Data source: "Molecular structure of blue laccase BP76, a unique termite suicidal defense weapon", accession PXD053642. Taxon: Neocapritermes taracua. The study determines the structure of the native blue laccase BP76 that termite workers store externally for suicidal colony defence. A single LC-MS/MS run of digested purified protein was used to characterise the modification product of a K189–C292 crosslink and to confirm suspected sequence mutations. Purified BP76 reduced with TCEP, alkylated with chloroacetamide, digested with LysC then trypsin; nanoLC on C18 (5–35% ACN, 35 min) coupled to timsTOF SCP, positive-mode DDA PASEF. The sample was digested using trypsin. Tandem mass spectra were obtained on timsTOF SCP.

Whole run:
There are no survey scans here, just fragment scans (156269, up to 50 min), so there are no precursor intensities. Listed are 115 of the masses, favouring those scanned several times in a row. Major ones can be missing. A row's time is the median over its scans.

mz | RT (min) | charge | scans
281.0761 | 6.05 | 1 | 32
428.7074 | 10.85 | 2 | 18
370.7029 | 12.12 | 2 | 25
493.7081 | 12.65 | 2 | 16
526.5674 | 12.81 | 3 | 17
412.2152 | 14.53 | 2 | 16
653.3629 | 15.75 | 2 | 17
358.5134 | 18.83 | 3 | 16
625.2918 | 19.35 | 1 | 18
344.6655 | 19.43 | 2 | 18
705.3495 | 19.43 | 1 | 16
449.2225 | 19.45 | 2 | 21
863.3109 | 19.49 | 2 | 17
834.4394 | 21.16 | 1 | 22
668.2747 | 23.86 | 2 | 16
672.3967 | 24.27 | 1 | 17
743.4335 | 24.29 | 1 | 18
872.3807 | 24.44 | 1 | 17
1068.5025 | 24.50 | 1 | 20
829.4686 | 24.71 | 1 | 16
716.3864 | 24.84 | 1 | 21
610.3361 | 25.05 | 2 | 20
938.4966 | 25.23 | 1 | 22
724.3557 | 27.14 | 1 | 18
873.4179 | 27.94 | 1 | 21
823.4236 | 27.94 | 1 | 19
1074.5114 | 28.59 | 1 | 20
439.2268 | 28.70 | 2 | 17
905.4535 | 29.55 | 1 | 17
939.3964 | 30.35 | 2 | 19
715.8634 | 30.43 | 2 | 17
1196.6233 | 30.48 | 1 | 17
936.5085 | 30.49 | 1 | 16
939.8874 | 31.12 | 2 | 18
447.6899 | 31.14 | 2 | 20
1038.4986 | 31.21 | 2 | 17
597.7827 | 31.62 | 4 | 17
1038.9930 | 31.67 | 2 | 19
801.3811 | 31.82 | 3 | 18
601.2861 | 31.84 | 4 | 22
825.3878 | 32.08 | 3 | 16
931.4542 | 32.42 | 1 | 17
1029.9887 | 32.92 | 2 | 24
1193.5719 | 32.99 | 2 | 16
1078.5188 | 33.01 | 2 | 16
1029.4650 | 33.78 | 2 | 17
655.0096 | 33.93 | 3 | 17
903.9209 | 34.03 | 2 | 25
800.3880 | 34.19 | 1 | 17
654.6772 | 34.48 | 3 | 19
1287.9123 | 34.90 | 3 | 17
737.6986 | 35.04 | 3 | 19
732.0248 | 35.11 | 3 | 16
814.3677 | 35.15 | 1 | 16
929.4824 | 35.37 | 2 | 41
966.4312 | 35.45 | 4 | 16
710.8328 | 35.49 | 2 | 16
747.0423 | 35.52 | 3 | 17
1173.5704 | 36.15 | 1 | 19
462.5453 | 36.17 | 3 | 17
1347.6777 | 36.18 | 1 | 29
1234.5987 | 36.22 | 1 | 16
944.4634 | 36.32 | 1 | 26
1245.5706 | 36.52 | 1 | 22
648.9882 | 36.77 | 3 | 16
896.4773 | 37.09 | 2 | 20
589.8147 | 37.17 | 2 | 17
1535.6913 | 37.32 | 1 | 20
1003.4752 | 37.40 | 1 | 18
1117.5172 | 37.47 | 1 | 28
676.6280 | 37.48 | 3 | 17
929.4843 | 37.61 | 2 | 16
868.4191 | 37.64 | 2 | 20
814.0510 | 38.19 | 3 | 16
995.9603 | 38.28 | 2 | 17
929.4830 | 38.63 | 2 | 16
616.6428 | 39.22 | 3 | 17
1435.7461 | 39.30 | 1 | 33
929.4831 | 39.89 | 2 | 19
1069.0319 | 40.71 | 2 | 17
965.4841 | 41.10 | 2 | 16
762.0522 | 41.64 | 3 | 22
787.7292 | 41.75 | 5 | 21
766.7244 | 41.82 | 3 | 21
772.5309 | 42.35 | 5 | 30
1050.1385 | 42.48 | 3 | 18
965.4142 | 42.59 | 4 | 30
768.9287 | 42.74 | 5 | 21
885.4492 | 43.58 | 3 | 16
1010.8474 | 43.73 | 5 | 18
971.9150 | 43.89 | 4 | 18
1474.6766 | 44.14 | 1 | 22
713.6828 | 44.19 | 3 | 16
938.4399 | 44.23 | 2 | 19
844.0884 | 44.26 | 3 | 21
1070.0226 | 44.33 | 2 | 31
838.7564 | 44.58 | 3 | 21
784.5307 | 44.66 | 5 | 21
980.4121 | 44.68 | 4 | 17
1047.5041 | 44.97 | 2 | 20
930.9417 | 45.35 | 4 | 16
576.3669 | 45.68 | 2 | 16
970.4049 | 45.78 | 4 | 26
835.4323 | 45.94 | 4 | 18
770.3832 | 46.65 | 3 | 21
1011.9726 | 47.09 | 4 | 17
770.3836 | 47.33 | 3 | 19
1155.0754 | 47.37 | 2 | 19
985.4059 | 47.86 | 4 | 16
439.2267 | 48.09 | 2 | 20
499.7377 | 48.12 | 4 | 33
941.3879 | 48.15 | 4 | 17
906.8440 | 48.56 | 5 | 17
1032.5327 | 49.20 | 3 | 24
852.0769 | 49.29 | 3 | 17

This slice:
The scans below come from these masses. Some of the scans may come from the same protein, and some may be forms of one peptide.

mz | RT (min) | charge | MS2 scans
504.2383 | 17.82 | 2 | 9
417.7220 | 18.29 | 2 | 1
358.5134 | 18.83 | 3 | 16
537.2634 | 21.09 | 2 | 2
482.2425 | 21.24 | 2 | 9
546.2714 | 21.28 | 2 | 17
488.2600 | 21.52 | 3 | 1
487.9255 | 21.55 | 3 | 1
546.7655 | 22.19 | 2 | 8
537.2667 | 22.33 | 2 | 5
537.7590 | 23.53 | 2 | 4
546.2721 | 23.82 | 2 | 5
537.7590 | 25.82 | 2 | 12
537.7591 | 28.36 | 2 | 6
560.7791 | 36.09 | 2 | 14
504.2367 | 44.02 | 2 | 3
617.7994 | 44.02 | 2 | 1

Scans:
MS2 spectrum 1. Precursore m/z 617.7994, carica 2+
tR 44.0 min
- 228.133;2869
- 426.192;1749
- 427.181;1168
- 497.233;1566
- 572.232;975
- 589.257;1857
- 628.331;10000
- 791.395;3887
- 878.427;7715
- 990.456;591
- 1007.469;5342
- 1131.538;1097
Assigned peaks: y5 = 628.33 | y6 = 791.40 | y7 = 878.43 | y8 = 1007.47 | b2 = 228.13 | b4-H2O = 426.19 | b4-NH3 = 427.18 | b5-H2O = 589.26
Proposed peptides:
* NLESYLQPDR 90%

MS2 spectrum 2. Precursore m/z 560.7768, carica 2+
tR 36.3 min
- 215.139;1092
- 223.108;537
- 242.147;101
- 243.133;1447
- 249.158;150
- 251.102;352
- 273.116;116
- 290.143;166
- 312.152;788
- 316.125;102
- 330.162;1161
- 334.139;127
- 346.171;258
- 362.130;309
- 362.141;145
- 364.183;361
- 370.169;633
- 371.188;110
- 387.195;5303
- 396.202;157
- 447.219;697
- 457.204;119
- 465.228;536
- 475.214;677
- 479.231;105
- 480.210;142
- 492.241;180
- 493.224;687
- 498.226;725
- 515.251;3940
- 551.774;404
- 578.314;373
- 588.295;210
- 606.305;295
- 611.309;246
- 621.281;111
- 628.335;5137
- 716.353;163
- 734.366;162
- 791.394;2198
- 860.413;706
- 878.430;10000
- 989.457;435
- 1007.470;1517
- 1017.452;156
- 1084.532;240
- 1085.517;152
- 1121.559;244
Against scan 1, the neutral mass is about 114.05 Da lighter. The peaks in common include that scan's y5, y6, y7 and y8.
Assigned peaks: y2 = 290.14 | y3 = 387.20 | y4 = 515.25 | y5 = 628.34 | y6 = 791.39 | y6^2 = 396.20 | y7 = 878.43 | y8 = 1007.47 | b2 = 243.13 | b3 = 330.16 | b4 = 493.22 | b5 = 606.31 | b6 = 734.37 | y2-NH3 = 273.12 | y3-NH3 = 370.17 | y4-NH3 = 498.23 | y5-NH3 = 611.31 | y7-H2O = 860.41 | y8-H2O = 989.46 | b3-H2O = 312.15 | b4-H2O = 475.21 | b5-H2O = 588.30 | b6-H2O = 716.35 | a2 = 215.14 | a4 = 465.23 | a5 = 578.31 | parent-H2O^2 = 551.77 | int SY-CO = 223.11 | int LQ = 242.15 | int SY = 251.10 | int SYL-H2O = 346.17 | int SYL = 364.18 | int SYLQ = 492.24
Proposed peptides:
* LESYLQPDR 99%

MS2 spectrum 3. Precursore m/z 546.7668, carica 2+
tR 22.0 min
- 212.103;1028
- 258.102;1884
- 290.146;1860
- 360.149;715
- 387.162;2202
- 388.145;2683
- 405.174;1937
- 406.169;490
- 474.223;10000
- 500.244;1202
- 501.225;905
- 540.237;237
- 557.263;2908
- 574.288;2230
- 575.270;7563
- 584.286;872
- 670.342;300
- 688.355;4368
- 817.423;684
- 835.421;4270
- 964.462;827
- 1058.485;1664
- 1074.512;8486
Assigned peaks: y2 = 290.15 | y4 = 474.22 | y5 = 575.27 | y6 = 688.36 | y7 = 835.42 | y8 = 964.46 | b2 = 258.10 | b3 = 405.17 | y3-NH3 = 360.15 | y5-H2O = 557.26 | y6-H2O = 670.34 | y7-H2O = 817.42 | b3-H2O = 387.16 | b3-NH3 = 388.15 | b4-H2O = 500.24 | b4-NH3 = 501.23
Proposed peptides:
* QEFLTPSN(deam)R 95%

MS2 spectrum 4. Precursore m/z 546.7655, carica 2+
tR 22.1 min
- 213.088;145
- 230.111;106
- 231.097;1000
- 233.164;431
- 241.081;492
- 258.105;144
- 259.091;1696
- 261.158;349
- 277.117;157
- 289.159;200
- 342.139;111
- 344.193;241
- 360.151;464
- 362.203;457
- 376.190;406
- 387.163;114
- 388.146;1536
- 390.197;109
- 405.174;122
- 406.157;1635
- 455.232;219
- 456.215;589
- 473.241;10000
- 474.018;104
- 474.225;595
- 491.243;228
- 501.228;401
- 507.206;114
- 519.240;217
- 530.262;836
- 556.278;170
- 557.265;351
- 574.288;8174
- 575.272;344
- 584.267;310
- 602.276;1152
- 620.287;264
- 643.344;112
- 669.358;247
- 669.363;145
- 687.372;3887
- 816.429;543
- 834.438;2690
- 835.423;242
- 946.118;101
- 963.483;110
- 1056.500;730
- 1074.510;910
Assigned peaks: y2 = 289.16 | y3 = 376.19 | y4 = 473.24 | y5 = 574.29 | y6 = 687.37 | y6^2 = 344.19 | y7 = 834.44 | y8 = 963.48 | b2 = 259.09 | b3 = 406.16 | b4 = 519.24 | b5 = 620.29 | y4-H2O = 455.23 | y4-NH3 = 456.22 | y5-H2O = 556.28 | y5-NH3 = 557.27 | y6-H2O = 669.36 | y7-H2O = 816.43 | b2-H2O = 241.08 | b3-H2O = 388.15 | b4-H2O = 501.23 | b5-H2O = 602.28 | a2 = 231.10 | a4 = 491.24 | int FL-CO = 233.16 | int FL = 261.16 | int EF = 277.12 | int FLT = 362.20 | int EFL = 390.20
Proposed peptides:
* Q(deam)EFLTPSNR 99%

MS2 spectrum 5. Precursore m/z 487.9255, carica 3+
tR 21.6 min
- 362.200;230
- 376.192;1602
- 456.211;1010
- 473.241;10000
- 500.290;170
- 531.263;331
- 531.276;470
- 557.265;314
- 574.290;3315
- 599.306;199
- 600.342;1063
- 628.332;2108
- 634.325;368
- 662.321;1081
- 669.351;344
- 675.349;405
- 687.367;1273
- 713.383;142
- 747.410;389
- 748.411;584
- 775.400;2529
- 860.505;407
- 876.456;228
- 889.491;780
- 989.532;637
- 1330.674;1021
Compared with scan 4, the neutral mass is about 369.24 Da heavier. The peaks in common include that scan's y3, y4, y5 and y6. Shifted by that mass: that scan's b2 to 628.33 (b5 here), b3 to 775.40 (b6 here), b5 to 989.53 (b8 here).
Assigned peaks: y3 = 376.19 | y4 = 473.24 | y5 = 574.29 | y6 = 687.37 | b5 = 628.33 | b6 = 775.40 | b8 = 989.53 | y4-NH3 = 456.21 | y5-NH3 = 557.27 | y6-H2O = 669.35 | y11-H2O = 1330.67 | a5 = 600.34 | a6 = 747.41
Proposed peptides:
* ITRQEFLTPSNR 90%

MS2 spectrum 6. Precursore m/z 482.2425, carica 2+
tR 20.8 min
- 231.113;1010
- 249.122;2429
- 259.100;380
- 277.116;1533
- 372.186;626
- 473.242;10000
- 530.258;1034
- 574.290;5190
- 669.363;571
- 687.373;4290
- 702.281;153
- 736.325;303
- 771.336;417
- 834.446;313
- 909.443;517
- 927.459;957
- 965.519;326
Compared with scan 5, this peptide measures about 498.28 Da lighter. The peaks in common include that scan's y4, y5 and y6. Moved by the same mass: that scan's b6 to 277.12 (b2 here).
Assigned peaks: y4 = 473.24 | y5 = 574.29 | y6 = 687.37 | y7 = 834.45 | b2 = 277.12 | y6-H2O = 669.36 | b3-H2O = 372.19 | a2 = 249.12
Proposed peptides:
* EFLTPSNR 99%

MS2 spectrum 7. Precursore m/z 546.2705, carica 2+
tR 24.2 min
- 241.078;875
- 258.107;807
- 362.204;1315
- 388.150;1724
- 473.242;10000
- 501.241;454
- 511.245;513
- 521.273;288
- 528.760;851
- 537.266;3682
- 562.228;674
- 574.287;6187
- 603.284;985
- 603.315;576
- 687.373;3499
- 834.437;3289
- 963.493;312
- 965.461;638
Compared with scan 4, the neutral mass is about 0.99 Da lighter. Recurring here: that scan's y4, y5, y6, y7 and y8. Moved by the same mass: scan 4's b2 to 258.11.
Assigned peaks: y4 = 473.24 | y5 = 574.29 | y6 = 687.37 | y7 = 834.44 | y8 = 963.49 | b2 = 258.11 | b2-NH3 = 241.08 | b3-NH3 = 388.15 | b4-NH3 = 501.24 | parent-H2O^2 = 537.27 | int FLT = 362.20
Proposed peptides:
* QEFLTPSNR 99%

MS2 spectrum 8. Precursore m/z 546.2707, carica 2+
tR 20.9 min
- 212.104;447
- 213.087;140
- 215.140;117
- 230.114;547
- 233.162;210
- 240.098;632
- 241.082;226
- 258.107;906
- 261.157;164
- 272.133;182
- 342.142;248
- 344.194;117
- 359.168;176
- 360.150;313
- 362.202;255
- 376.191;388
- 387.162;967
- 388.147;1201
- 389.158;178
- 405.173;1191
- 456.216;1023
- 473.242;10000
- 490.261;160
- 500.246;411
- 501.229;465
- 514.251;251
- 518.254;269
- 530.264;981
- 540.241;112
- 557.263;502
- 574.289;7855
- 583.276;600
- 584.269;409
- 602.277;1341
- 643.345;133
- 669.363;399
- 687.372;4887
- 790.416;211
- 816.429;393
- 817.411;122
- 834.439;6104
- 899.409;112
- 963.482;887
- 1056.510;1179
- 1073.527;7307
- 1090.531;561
The same precursor as scan 7, but 3 min earlier. The peaks in common include that scan's b2, y4, y5, y6, y7 and y8.
Assigned peaks: y3 = 376.19 | y4 = 473.24 | y5 = 574.29 | y6 = 687.37 | y7 = 834.44 | y8 = 963.48 | b2 = 258.11 | b3 = 405.17 | b4 = 518.25 | y2-NH3 = 272.13 | y3-NH3 = 359.17 | y4-NH3 = 456.22 | y5-NH3 = 557.26 | y6-H2O = 669.36 | y7-H2O = 816.43 | y7-NH3 = 817.41 | b2-H2O = 240.10 | b2-NH3 = 241.08 | b3-H2O = 387.16 | b3-NH3 = 388.15 | b4-H2O = 500.25 | b4-NH3 = 501.23 | b5-NH3 = 602.28 | b8-H2O = 899.41 | a2 = 230.11 | a4 = 490.26 | int FL-CO = 233.16 | int FL = 261.16 | int FLT-H2O = 344.19 | int FLT = 362.20
Proposed peptides:
* QEFLTPSNR 99%

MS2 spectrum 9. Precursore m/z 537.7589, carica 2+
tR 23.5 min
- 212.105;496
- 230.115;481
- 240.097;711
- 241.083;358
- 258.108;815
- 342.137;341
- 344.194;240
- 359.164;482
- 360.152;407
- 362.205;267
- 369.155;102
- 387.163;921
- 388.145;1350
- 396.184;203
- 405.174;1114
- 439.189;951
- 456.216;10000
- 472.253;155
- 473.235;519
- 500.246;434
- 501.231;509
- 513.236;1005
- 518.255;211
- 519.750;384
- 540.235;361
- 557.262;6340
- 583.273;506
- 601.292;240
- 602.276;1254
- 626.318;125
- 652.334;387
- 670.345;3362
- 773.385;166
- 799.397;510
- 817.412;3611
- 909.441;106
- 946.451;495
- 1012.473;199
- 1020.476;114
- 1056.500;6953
Against scan 7, the neutral mass is about 17.02 Da lighter. Recurring here: that scan's b2. Moved by the same mass: scan 7's y4 to 456.22, y5 to 557.26, y6 to 670.35, y7 to 817.41, y8 to 946.45.
Assigned peaks: y3 = 359.16 | y4 = 456.22 | y5 = 557.26 | y6 = 670.35 | y7 = 817.41 | y8 = 946.45 | b2 = 258.11 | b3 = 405.17 | b4 = 518.26 | y3-NH3 = 342.14 | y4-NH3 = 439.19 | y5-NH3 = 540.24 | y6-H2O = 652.33 | y7-H2O = 799.40 | b2-H2O = 240.10 | b2-NH3 = 241.08 | b3-H2O = 387.16 | b3-NH3 = 388.15 | b4-H2O = 500.25 | b4-NH3 = 501.23 | b5-H2O = 601.29 | b5-NH3 = 602.28 | int FLT-H2O = 344.19 | int FLT = 362.21
Proposed peptides:
* QEFLTPSN(-nh3)R 70%
* something else 30%

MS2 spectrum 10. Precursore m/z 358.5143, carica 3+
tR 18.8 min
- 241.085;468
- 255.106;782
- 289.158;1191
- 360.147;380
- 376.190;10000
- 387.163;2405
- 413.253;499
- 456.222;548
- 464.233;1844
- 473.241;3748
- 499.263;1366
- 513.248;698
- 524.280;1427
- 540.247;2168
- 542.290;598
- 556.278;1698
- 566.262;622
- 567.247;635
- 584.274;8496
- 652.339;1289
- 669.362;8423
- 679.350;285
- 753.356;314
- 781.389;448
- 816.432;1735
Relative to scan 7, the neutral mass is about 18.01 Da lighter. The peaks in common include scan 7's y4. Moved by the same mass: scan 7's y5 to 556.28, y6 to 669.36, y7 to 816.43.
Assigned peaks: y2 = 289.16 | y3 = 376.19 | y4 = 473.24 | y5 = 556.28 | y6 = 669.36 | y7 = 816.43 | y6-NH3 = 652.34 | y8-H2O^2 = 464.23 | b3-H2O = 387.16
Proposed peptides:
* QEFLT(-h2o)PSNR 90%

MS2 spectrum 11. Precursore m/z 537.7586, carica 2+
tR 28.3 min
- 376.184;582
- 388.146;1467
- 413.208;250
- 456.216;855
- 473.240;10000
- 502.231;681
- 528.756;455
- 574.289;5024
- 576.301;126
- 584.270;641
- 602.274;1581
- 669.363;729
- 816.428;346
Against scan 8, this peptide measures about 17.02 Da lighter. Shared peaks include that scan's y4 and y5. Shifted by that mass: scan 8's b3 to 388.15.
Assigned peaks: y4 = 473.24 | y5 = 574.29 | b3 = 388.15 | b5 = 602.27 | y4-NH3 = 456.22 | y6-H2O = 669.36 | y7-H2O = 816.43 | b5-H2O = 584.27 | parent-H2O^2 = 528.76
Proposed peptides:
* (pyro)-QEFLTPSNR 90%

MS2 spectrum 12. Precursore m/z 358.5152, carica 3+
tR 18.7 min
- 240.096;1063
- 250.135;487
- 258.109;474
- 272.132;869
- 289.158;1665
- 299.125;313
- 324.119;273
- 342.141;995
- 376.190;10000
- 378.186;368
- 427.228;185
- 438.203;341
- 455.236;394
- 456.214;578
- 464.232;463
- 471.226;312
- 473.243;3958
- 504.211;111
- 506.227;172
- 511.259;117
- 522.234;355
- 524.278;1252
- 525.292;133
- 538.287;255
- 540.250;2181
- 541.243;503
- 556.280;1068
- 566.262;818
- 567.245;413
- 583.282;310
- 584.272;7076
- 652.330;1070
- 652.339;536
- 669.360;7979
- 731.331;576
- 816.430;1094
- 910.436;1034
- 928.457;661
The same precursor as scan 10 and at about the same time. Recurring here: scan 10's y2, y3, y4, y5, y6 and y7.
Assigned peaks: y2 = 289.16 | y3 = 376.19 | y4 = 473.24 | y5 = 556.28 | y6 = 669.36 | y7 = 816.43 | b2 = 258.11 | y2-NH3 = 272.13 | y4-H2O = 455.24 | y4-NH3 = 456.21 | y6-NH3 = 652.34 | y8-NH3 = 928.46 | y8-H2O^2 = 464.23 | b2-H2O = 240.10 | b5-H2O = 583.28 | b5-NH3 = 584.27
Proposed peptides:
* QEFLT(-h2o)PSNR 90%

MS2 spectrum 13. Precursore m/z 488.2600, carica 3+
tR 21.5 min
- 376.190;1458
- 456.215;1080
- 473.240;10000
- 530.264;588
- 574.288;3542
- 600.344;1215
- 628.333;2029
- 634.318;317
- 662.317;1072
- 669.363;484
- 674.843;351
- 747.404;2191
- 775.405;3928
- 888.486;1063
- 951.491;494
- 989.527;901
Assigned peaks: y3 = 376.19 | y4 = 473.24 | y5 = 574.29 | y11^2 = 674.84 | b5 = 628.33 | b6 = 775.41 | b7 = 888.49 | b8 = 989.53 | y4-NH3 = 456.22 | y6-H2O = 669.36 | a6 = 747.40
Proposed peptides:
* ITRQEFLTPSNR selected as M+1 99%

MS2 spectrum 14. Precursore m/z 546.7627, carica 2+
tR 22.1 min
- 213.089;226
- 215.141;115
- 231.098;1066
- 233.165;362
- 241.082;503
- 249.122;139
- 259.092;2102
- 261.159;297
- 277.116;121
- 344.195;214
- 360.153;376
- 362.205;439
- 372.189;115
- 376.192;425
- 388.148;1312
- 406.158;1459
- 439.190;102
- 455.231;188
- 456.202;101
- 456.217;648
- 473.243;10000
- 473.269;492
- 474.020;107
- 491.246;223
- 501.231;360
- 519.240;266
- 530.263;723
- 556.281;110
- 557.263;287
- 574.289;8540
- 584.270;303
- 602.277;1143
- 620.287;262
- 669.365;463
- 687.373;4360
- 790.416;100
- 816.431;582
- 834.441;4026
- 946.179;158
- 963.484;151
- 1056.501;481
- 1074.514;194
The same precursor as scan 4 and at about the same time. The peaks in common include that scan's b4, b5, y3, y4, y5, y6, y7 and y8.
Assigned peaks: y3 = 376.19 | y4 = 473.24 | y5 = 574.29 | y6 = 687.37 | y7 = 834.44 | y8 = 963.48 | b2 = 259.09 | b3 = 406.16 | b4 = 519.24 | b5 = 620.29 | y4-H2O = 455.23 | y4-NH3 = 456.22 | y5-H2O = 556.28 | y5-NH3 = 557.26 | y6-H2O = 669.37 | y7-H2O = 816.43 | b2-H2O = 241.08 | b3-H2O = 388.15 | b4-H2O = 501.23 | b5-H2O = 602.28 | a2 = 231.10 | a4 = 491.25 | int FL-CO = 233.17 | int EF-CO = 249.12 | int FL = 261.16 | int EF = 277.12 | int FLT-H2O = 344.20 | int FLT = 362.21
Proposed peptides:
* Q(deam)EFLTPSNR 99%

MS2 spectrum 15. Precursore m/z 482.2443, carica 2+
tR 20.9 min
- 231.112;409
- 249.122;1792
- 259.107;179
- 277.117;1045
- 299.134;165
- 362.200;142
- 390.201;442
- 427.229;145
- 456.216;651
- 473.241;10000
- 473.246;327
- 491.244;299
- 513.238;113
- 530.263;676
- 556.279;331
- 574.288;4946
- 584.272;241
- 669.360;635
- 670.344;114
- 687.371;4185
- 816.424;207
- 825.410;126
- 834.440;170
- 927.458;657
Same precursor as scan 6 and at about the same time. Shared peaks include scan 6's b2, y4, y5, y6 and y7.
Assigned peaks: y4 = 473.25 | y5 = 574.29 | y6 = 687.37 | y7 = 834.44 | b2 = 277.12 | b3 = 390.20 | b4 = 491.24 | y4-NH3 = 456.22 | y5-H2O = 556.28 | y6-H2O = 669.36 | y6-NH3 = 670.34 | y7-H2O = 816.42 | b2-H2O = 259.11 | a2 = 249.12 | a3 = 362.20 | parent-H2O^2 = 473.24 | int PSN = 299.13
Proposed peptides:
* EFLTPSNR 99%

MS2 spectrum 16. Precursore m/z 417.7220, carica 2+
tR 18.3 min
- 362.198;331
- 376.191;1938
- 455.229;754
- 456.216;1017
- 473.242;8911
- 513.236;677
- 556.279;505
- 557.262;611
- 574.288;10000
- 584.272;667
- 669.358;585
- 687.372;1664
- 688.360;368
Relative to scan 6, the neutral mass is about 129.04 Da lighter. Shared peaks include that scan's y4, y5 and y6.
Assigned peaks: y3 = 376.19 | y4 = 473.24 | y5 = 574.29 | y6 = 687.37 | y4-H2O = 455.23 | y4-NH3 = 456.22 | y5-H2O = 556.28 | y5-NH3 = 557.26 | y6-H2O = 669.36
Proposed peptides:
* FLTPSNR 99%

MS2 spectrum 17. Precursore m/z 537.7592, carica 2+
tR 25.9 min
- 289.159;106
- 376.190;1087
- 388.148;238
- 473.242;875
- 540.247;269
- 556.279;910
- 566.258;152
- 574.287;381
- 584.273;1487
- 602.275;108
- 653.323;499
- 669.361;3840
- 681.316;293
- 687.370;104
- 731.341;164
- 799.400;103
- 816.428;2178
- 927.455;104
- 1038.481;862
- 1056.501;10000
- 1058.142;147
The same precursor as scan 11, but 2 min earlier. Shared peaks include that scan's b3, b5, y4 and y5.
Assigned peaks: y2 = 289.16 | y3 = 376.19 | y4 = 473.24 | y5 = 574.29 | y6 = 687.37 | b3 = 388.15 | b5 = 602.28 | y5-H2O = 556.28 | y6-H2O = 669.36 | y7-H2O = 816.43 | b6-H2O = 681.32
Proposed peptides:
* (pyro)-QEFLTPSNR 99%

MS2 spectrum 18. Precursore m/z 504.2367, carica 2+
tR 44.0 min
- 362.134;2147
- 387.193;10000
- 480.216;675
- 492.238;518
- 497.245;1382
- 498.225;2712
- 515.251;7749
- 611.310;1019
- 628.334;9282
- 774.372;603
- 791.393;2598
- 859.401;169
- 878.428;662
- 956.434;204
Relative to scan 2, the neutral mass is about 113.08 Da lighter. Shared peaks include scan 2's y3, y4, y5, y6 and y7.
Assigned peaks: y3 = 387.19 | y4 = 515.25 | y5 = 628.33 | y6 = 791.39 | y7 = 878.43 | y4-H2O = 497.25 | y4-NH3 = 498.23 | y5-NH3 = 611.31 | y6-NH3 = 774.37 | b3-H2O = 362.13 | int SYLQ = 492.24
Proposed peptides:
* ESYLQPDR 99%

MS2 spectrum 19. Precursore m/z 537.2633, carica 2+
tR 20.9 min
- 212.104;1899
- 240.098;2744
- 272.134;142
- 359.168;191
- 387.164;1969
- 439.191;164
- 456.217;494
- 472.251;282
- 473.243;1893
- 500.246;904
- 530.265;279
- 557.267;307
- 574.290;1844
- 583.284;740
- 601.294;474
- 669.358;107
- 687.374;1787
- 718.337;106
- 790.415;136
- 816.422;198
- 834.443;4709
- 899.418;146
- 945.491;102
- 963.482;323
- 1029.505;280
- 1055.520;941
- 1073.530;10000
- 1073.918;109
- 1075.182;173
Compared with scan 7, the neutral mass is about 18.01 Da lighter. The peaks in common include scan 7's y4, y5, y6 and y7. Shifted by that mass: that scan's b2 to 240.10.
Assigned peaks: y4 = 473.24 | y5 = 574.29 | y6 = 687.37 | y7 = 834.44 | b2 = 240.10 | b3 = 387.16 | b4 = 500.25 | b5 = 601.29 | b8 = 899.42 | y2-NH3 = 272.13 | y4-NH3 = 456.22 | y5-NH3 = 557.27 | y6-H2O = 669.36 | y7-H2O = 816.42 | b5-H2O = 583.28 | a2 = 212.10 | a3 = 359.17 | a4 = 472.25 | parent = 1073.53
Proposed peptides:
* QE(-h2o)FLTPSNR 70%
* something else 30%

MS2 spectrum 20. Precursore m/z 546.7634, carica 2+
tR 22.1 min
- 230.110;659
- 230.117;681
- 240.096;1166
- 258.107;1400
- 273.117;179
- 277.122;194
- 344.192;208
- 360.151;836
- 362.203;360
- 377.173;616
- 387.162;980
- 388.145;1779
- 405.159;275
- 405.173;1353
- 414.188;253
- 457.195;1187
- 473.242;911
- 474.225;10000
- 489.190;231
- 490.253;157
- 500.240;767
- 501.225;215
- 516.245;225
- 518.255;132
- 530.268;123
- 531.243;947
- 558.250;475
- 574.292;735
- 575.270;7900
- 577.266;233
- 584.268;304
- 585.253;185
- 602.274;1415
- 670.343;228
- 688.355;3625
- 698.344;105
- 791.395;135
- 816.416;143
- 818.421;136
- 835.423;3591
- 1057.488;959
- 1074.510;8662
The same precursor as scan 3 and at about the same time. Recurring here: scan 3's b2, b3, y4, y5, y6 and y7.
Assigned peaks: y3 = 377.17 | y4 = 474.23 | y5 = 575.27 | y6 = 688.36 | y7 = 835.42 | b2 = 258.11 | b3 = 405.17 | b4 = 518.26 | y2-NH3 = 273.12 | y3-NH3 = 360.15 | y4-NH3 = 457.20 | y5-NH3 = 558.25 | y6-H2O = 670.34 | b2-H2O = 240.10 | b3-H2O = 387.16 | b3-NH3 = 388.15 | b4-H2O = 500.24 | b4-NH3 = 501.23 | b5-NH3 = 602.27 | b6-H2O = 698.34 | a2 = 230.11 | int FLT-H2O = 344.19 | int FLT = 362.20
Proposed peptides:
* QEFLTPSN(deam)R 98%

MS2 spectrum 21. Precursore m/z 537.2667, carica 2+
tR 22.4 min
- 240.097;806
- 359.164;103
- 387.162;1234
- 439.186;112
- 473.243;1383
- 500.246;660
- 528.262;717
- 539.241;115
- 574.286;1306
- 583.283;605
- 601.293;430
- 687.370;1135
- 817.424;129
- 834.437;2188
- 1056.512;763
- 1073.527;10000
Against scan 7, the neutral mass is about 18.01 Da lighter. Shared peaks include that scan's y4, y5, y6 and y7. Shifted by that mass: that scan's b2 to 240.10.
Assigned peaks: y4 = 473.24 | y5 = 574.29 | y6 = 687.37 | y7 = 834.44 | b2 = 240.10 | b3 = 387.16 | b4 = 500.25 | b5 = 601.29 | y3-NH3 = 359.16 | b5-H2O = 583.28 | parent-H2O^2 = 528.26 | parent = 1073.53
Proposed peptides:
* QE(-h2o)FLTPSNR 90%

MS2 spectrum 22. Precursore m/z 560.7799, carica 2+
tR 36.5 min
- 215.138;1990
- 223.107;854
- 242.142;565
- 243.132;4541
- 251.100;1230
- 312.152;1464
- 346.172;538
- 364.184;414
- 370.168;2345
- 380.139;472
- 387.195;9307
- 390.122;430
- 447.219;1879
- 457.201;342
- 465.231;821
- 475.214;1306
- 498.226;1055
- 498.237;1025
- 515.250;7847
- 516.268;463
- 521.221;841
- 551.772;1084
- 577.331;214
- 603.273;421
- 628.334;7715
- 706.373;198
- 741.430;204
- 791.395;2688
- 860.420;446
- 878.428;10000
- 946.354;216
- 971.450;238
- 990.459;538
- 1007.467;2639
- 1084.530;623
Same precursor as scan 2 and at about the same time. Recurring here: scan 2's b2, y3, y4, y5, y6, y7 and y8.
Assigned peaks: y3 = 387.20 | y4 = 515.25 | y5 = 628.33 | y6 = 791.40 | y7 = 878.43 | y8 = 1007.47 | b2 = 243.13 | y3-NH3 = 370.17 | y4-NH3 = 498.23 | y7-H2O = 860.42 | b3-H2O = 312.15 | b4-H2O = 475.21 | a2 = 215.14 | parent-H2O^2 = 551.77 | int SY-CO = 223.11 | int SY = 251.10 | int SYL-H2O = 346.17 | int SYL = 364.18 | int ESY = 380.14
Proposed peptides:
* LESYLQPDR 99%

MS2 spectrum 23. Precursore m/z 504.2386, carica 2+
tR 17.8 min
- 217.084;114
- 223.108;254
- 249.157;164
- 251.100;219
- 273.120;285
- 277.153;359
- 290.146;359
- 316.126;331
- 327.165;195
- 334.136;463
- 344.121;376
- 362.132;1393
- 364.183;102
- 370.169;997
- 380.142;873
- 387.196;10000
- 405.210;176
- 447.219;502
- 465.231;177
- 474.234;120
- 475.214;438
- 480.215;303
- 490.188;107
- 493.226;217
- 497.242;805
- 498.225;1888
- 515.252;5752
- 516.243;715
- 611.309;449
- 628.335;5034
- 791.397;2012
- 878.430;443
The same precursor as scan 18, but 26 min earlier. The peaks in common include scan 18's y3, y4, y5, y6 and y7.
Assigned peaks: y2 = 290.15 | y3 = 387.20 | y4 = 515.25 | y5 = 628.34 | y6 = 791.40 | y7 = 878.43 | b2 = 217.08 | b3 = 380.14 | b4 = 493.23 | y2-NH3 = 273.12 | y3-NH3 = 370.17 | y4-H2O = 497.24 | y4-NH3 = 498.23 | y5-NH3 = 611.31 | b3-H2O = 362.13 | b4-H2O = 475.21 | a4 = 465.23 | int SY-CO = 223.11 | int YL-CO = 249.16 | int SY = 251.10 | int YL = 277.15 | int SYL = 364.18 | int YLQ = 405.21
Proposed peptides:
* ESYLQPDR 99%

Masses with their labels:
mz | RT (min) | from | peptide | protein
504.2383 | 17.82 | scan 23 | ESYLQPDR | Laccase BP76 (A0A0S3AND7)
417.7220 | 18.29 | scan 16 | FLTPSNR | Laccase BP76 (A0A0S3AND7)
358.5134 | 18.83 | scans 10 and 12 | QEFLT(-h2o)PSNR | Laccase BP76 (A0A0S3AND7)
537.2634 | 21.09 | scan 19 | QE(-h2o)FLTPSNR (uncertain) | Laccase BP76 (A0A0S3AND7), if the peptide is right
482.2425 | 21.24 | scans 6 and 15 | EFLTPSNR | Laccase BP76 (A0A0S3AND7)
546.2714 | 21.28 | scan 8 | QEFLTPSNR | Laccase BP76 (A0A0S3AND7)
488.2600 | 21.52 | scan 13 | ITRQEFLTPSNR selected as M+1 | Laccase BP76 (A0A0S3AND7)
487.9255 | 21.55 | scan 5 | ITRQEFLTPSNR | Laccase BP76 (A0A0S3AND7)
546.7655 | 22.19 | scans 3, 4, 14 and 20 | Q(deam)EFLTPSNR | Laccase BP76 (A0A0S3AND7)
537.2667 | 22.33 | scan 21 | QE(-h2o)FLTPSNR | Laccase BP76 (A0A0S3AND7)
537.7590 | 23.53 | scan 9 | QEFLTPSN(-nh3)R (uncertain) | Laccase BP76 (A0A0S3AND7), if the peptide is right
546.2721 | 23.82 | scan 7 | QEFLTPSNR | Laccase BP76 (A0A0S3AND7)
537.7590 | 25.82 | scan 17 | (pyro)-QEFLTPSNR | Laccase BP76 (A0A0S3AND7)
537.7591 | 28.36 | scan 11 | (pyro)-QEFLTPSNR | Laccase BP76 (A0A0S3AND7)
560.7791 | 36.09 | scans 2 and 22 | LESYLQPDR | Laccase BP76 (A0A0S3AND7)
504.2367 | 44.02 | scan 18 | ESYLQPDR | Laccase BP76 (A0A0S3AND7)
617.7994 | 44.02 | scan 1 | NLESYLQPDR | Laccase BP76 (A0A0S3AND7)

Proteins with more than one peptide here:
- Scans 1, 2, 3, 4, 5, 6, 7, 8, 10, 11, 12, 13, 14, 15, 16, 17, 18, 20, 21, 22 and 23: 7 peptides of Laccase BP76 (A0A0S3AND7, Neocapritermes taracua). These scans cover residues 24-45 of its 657 residues. Scans 9 and 19 may belong here too.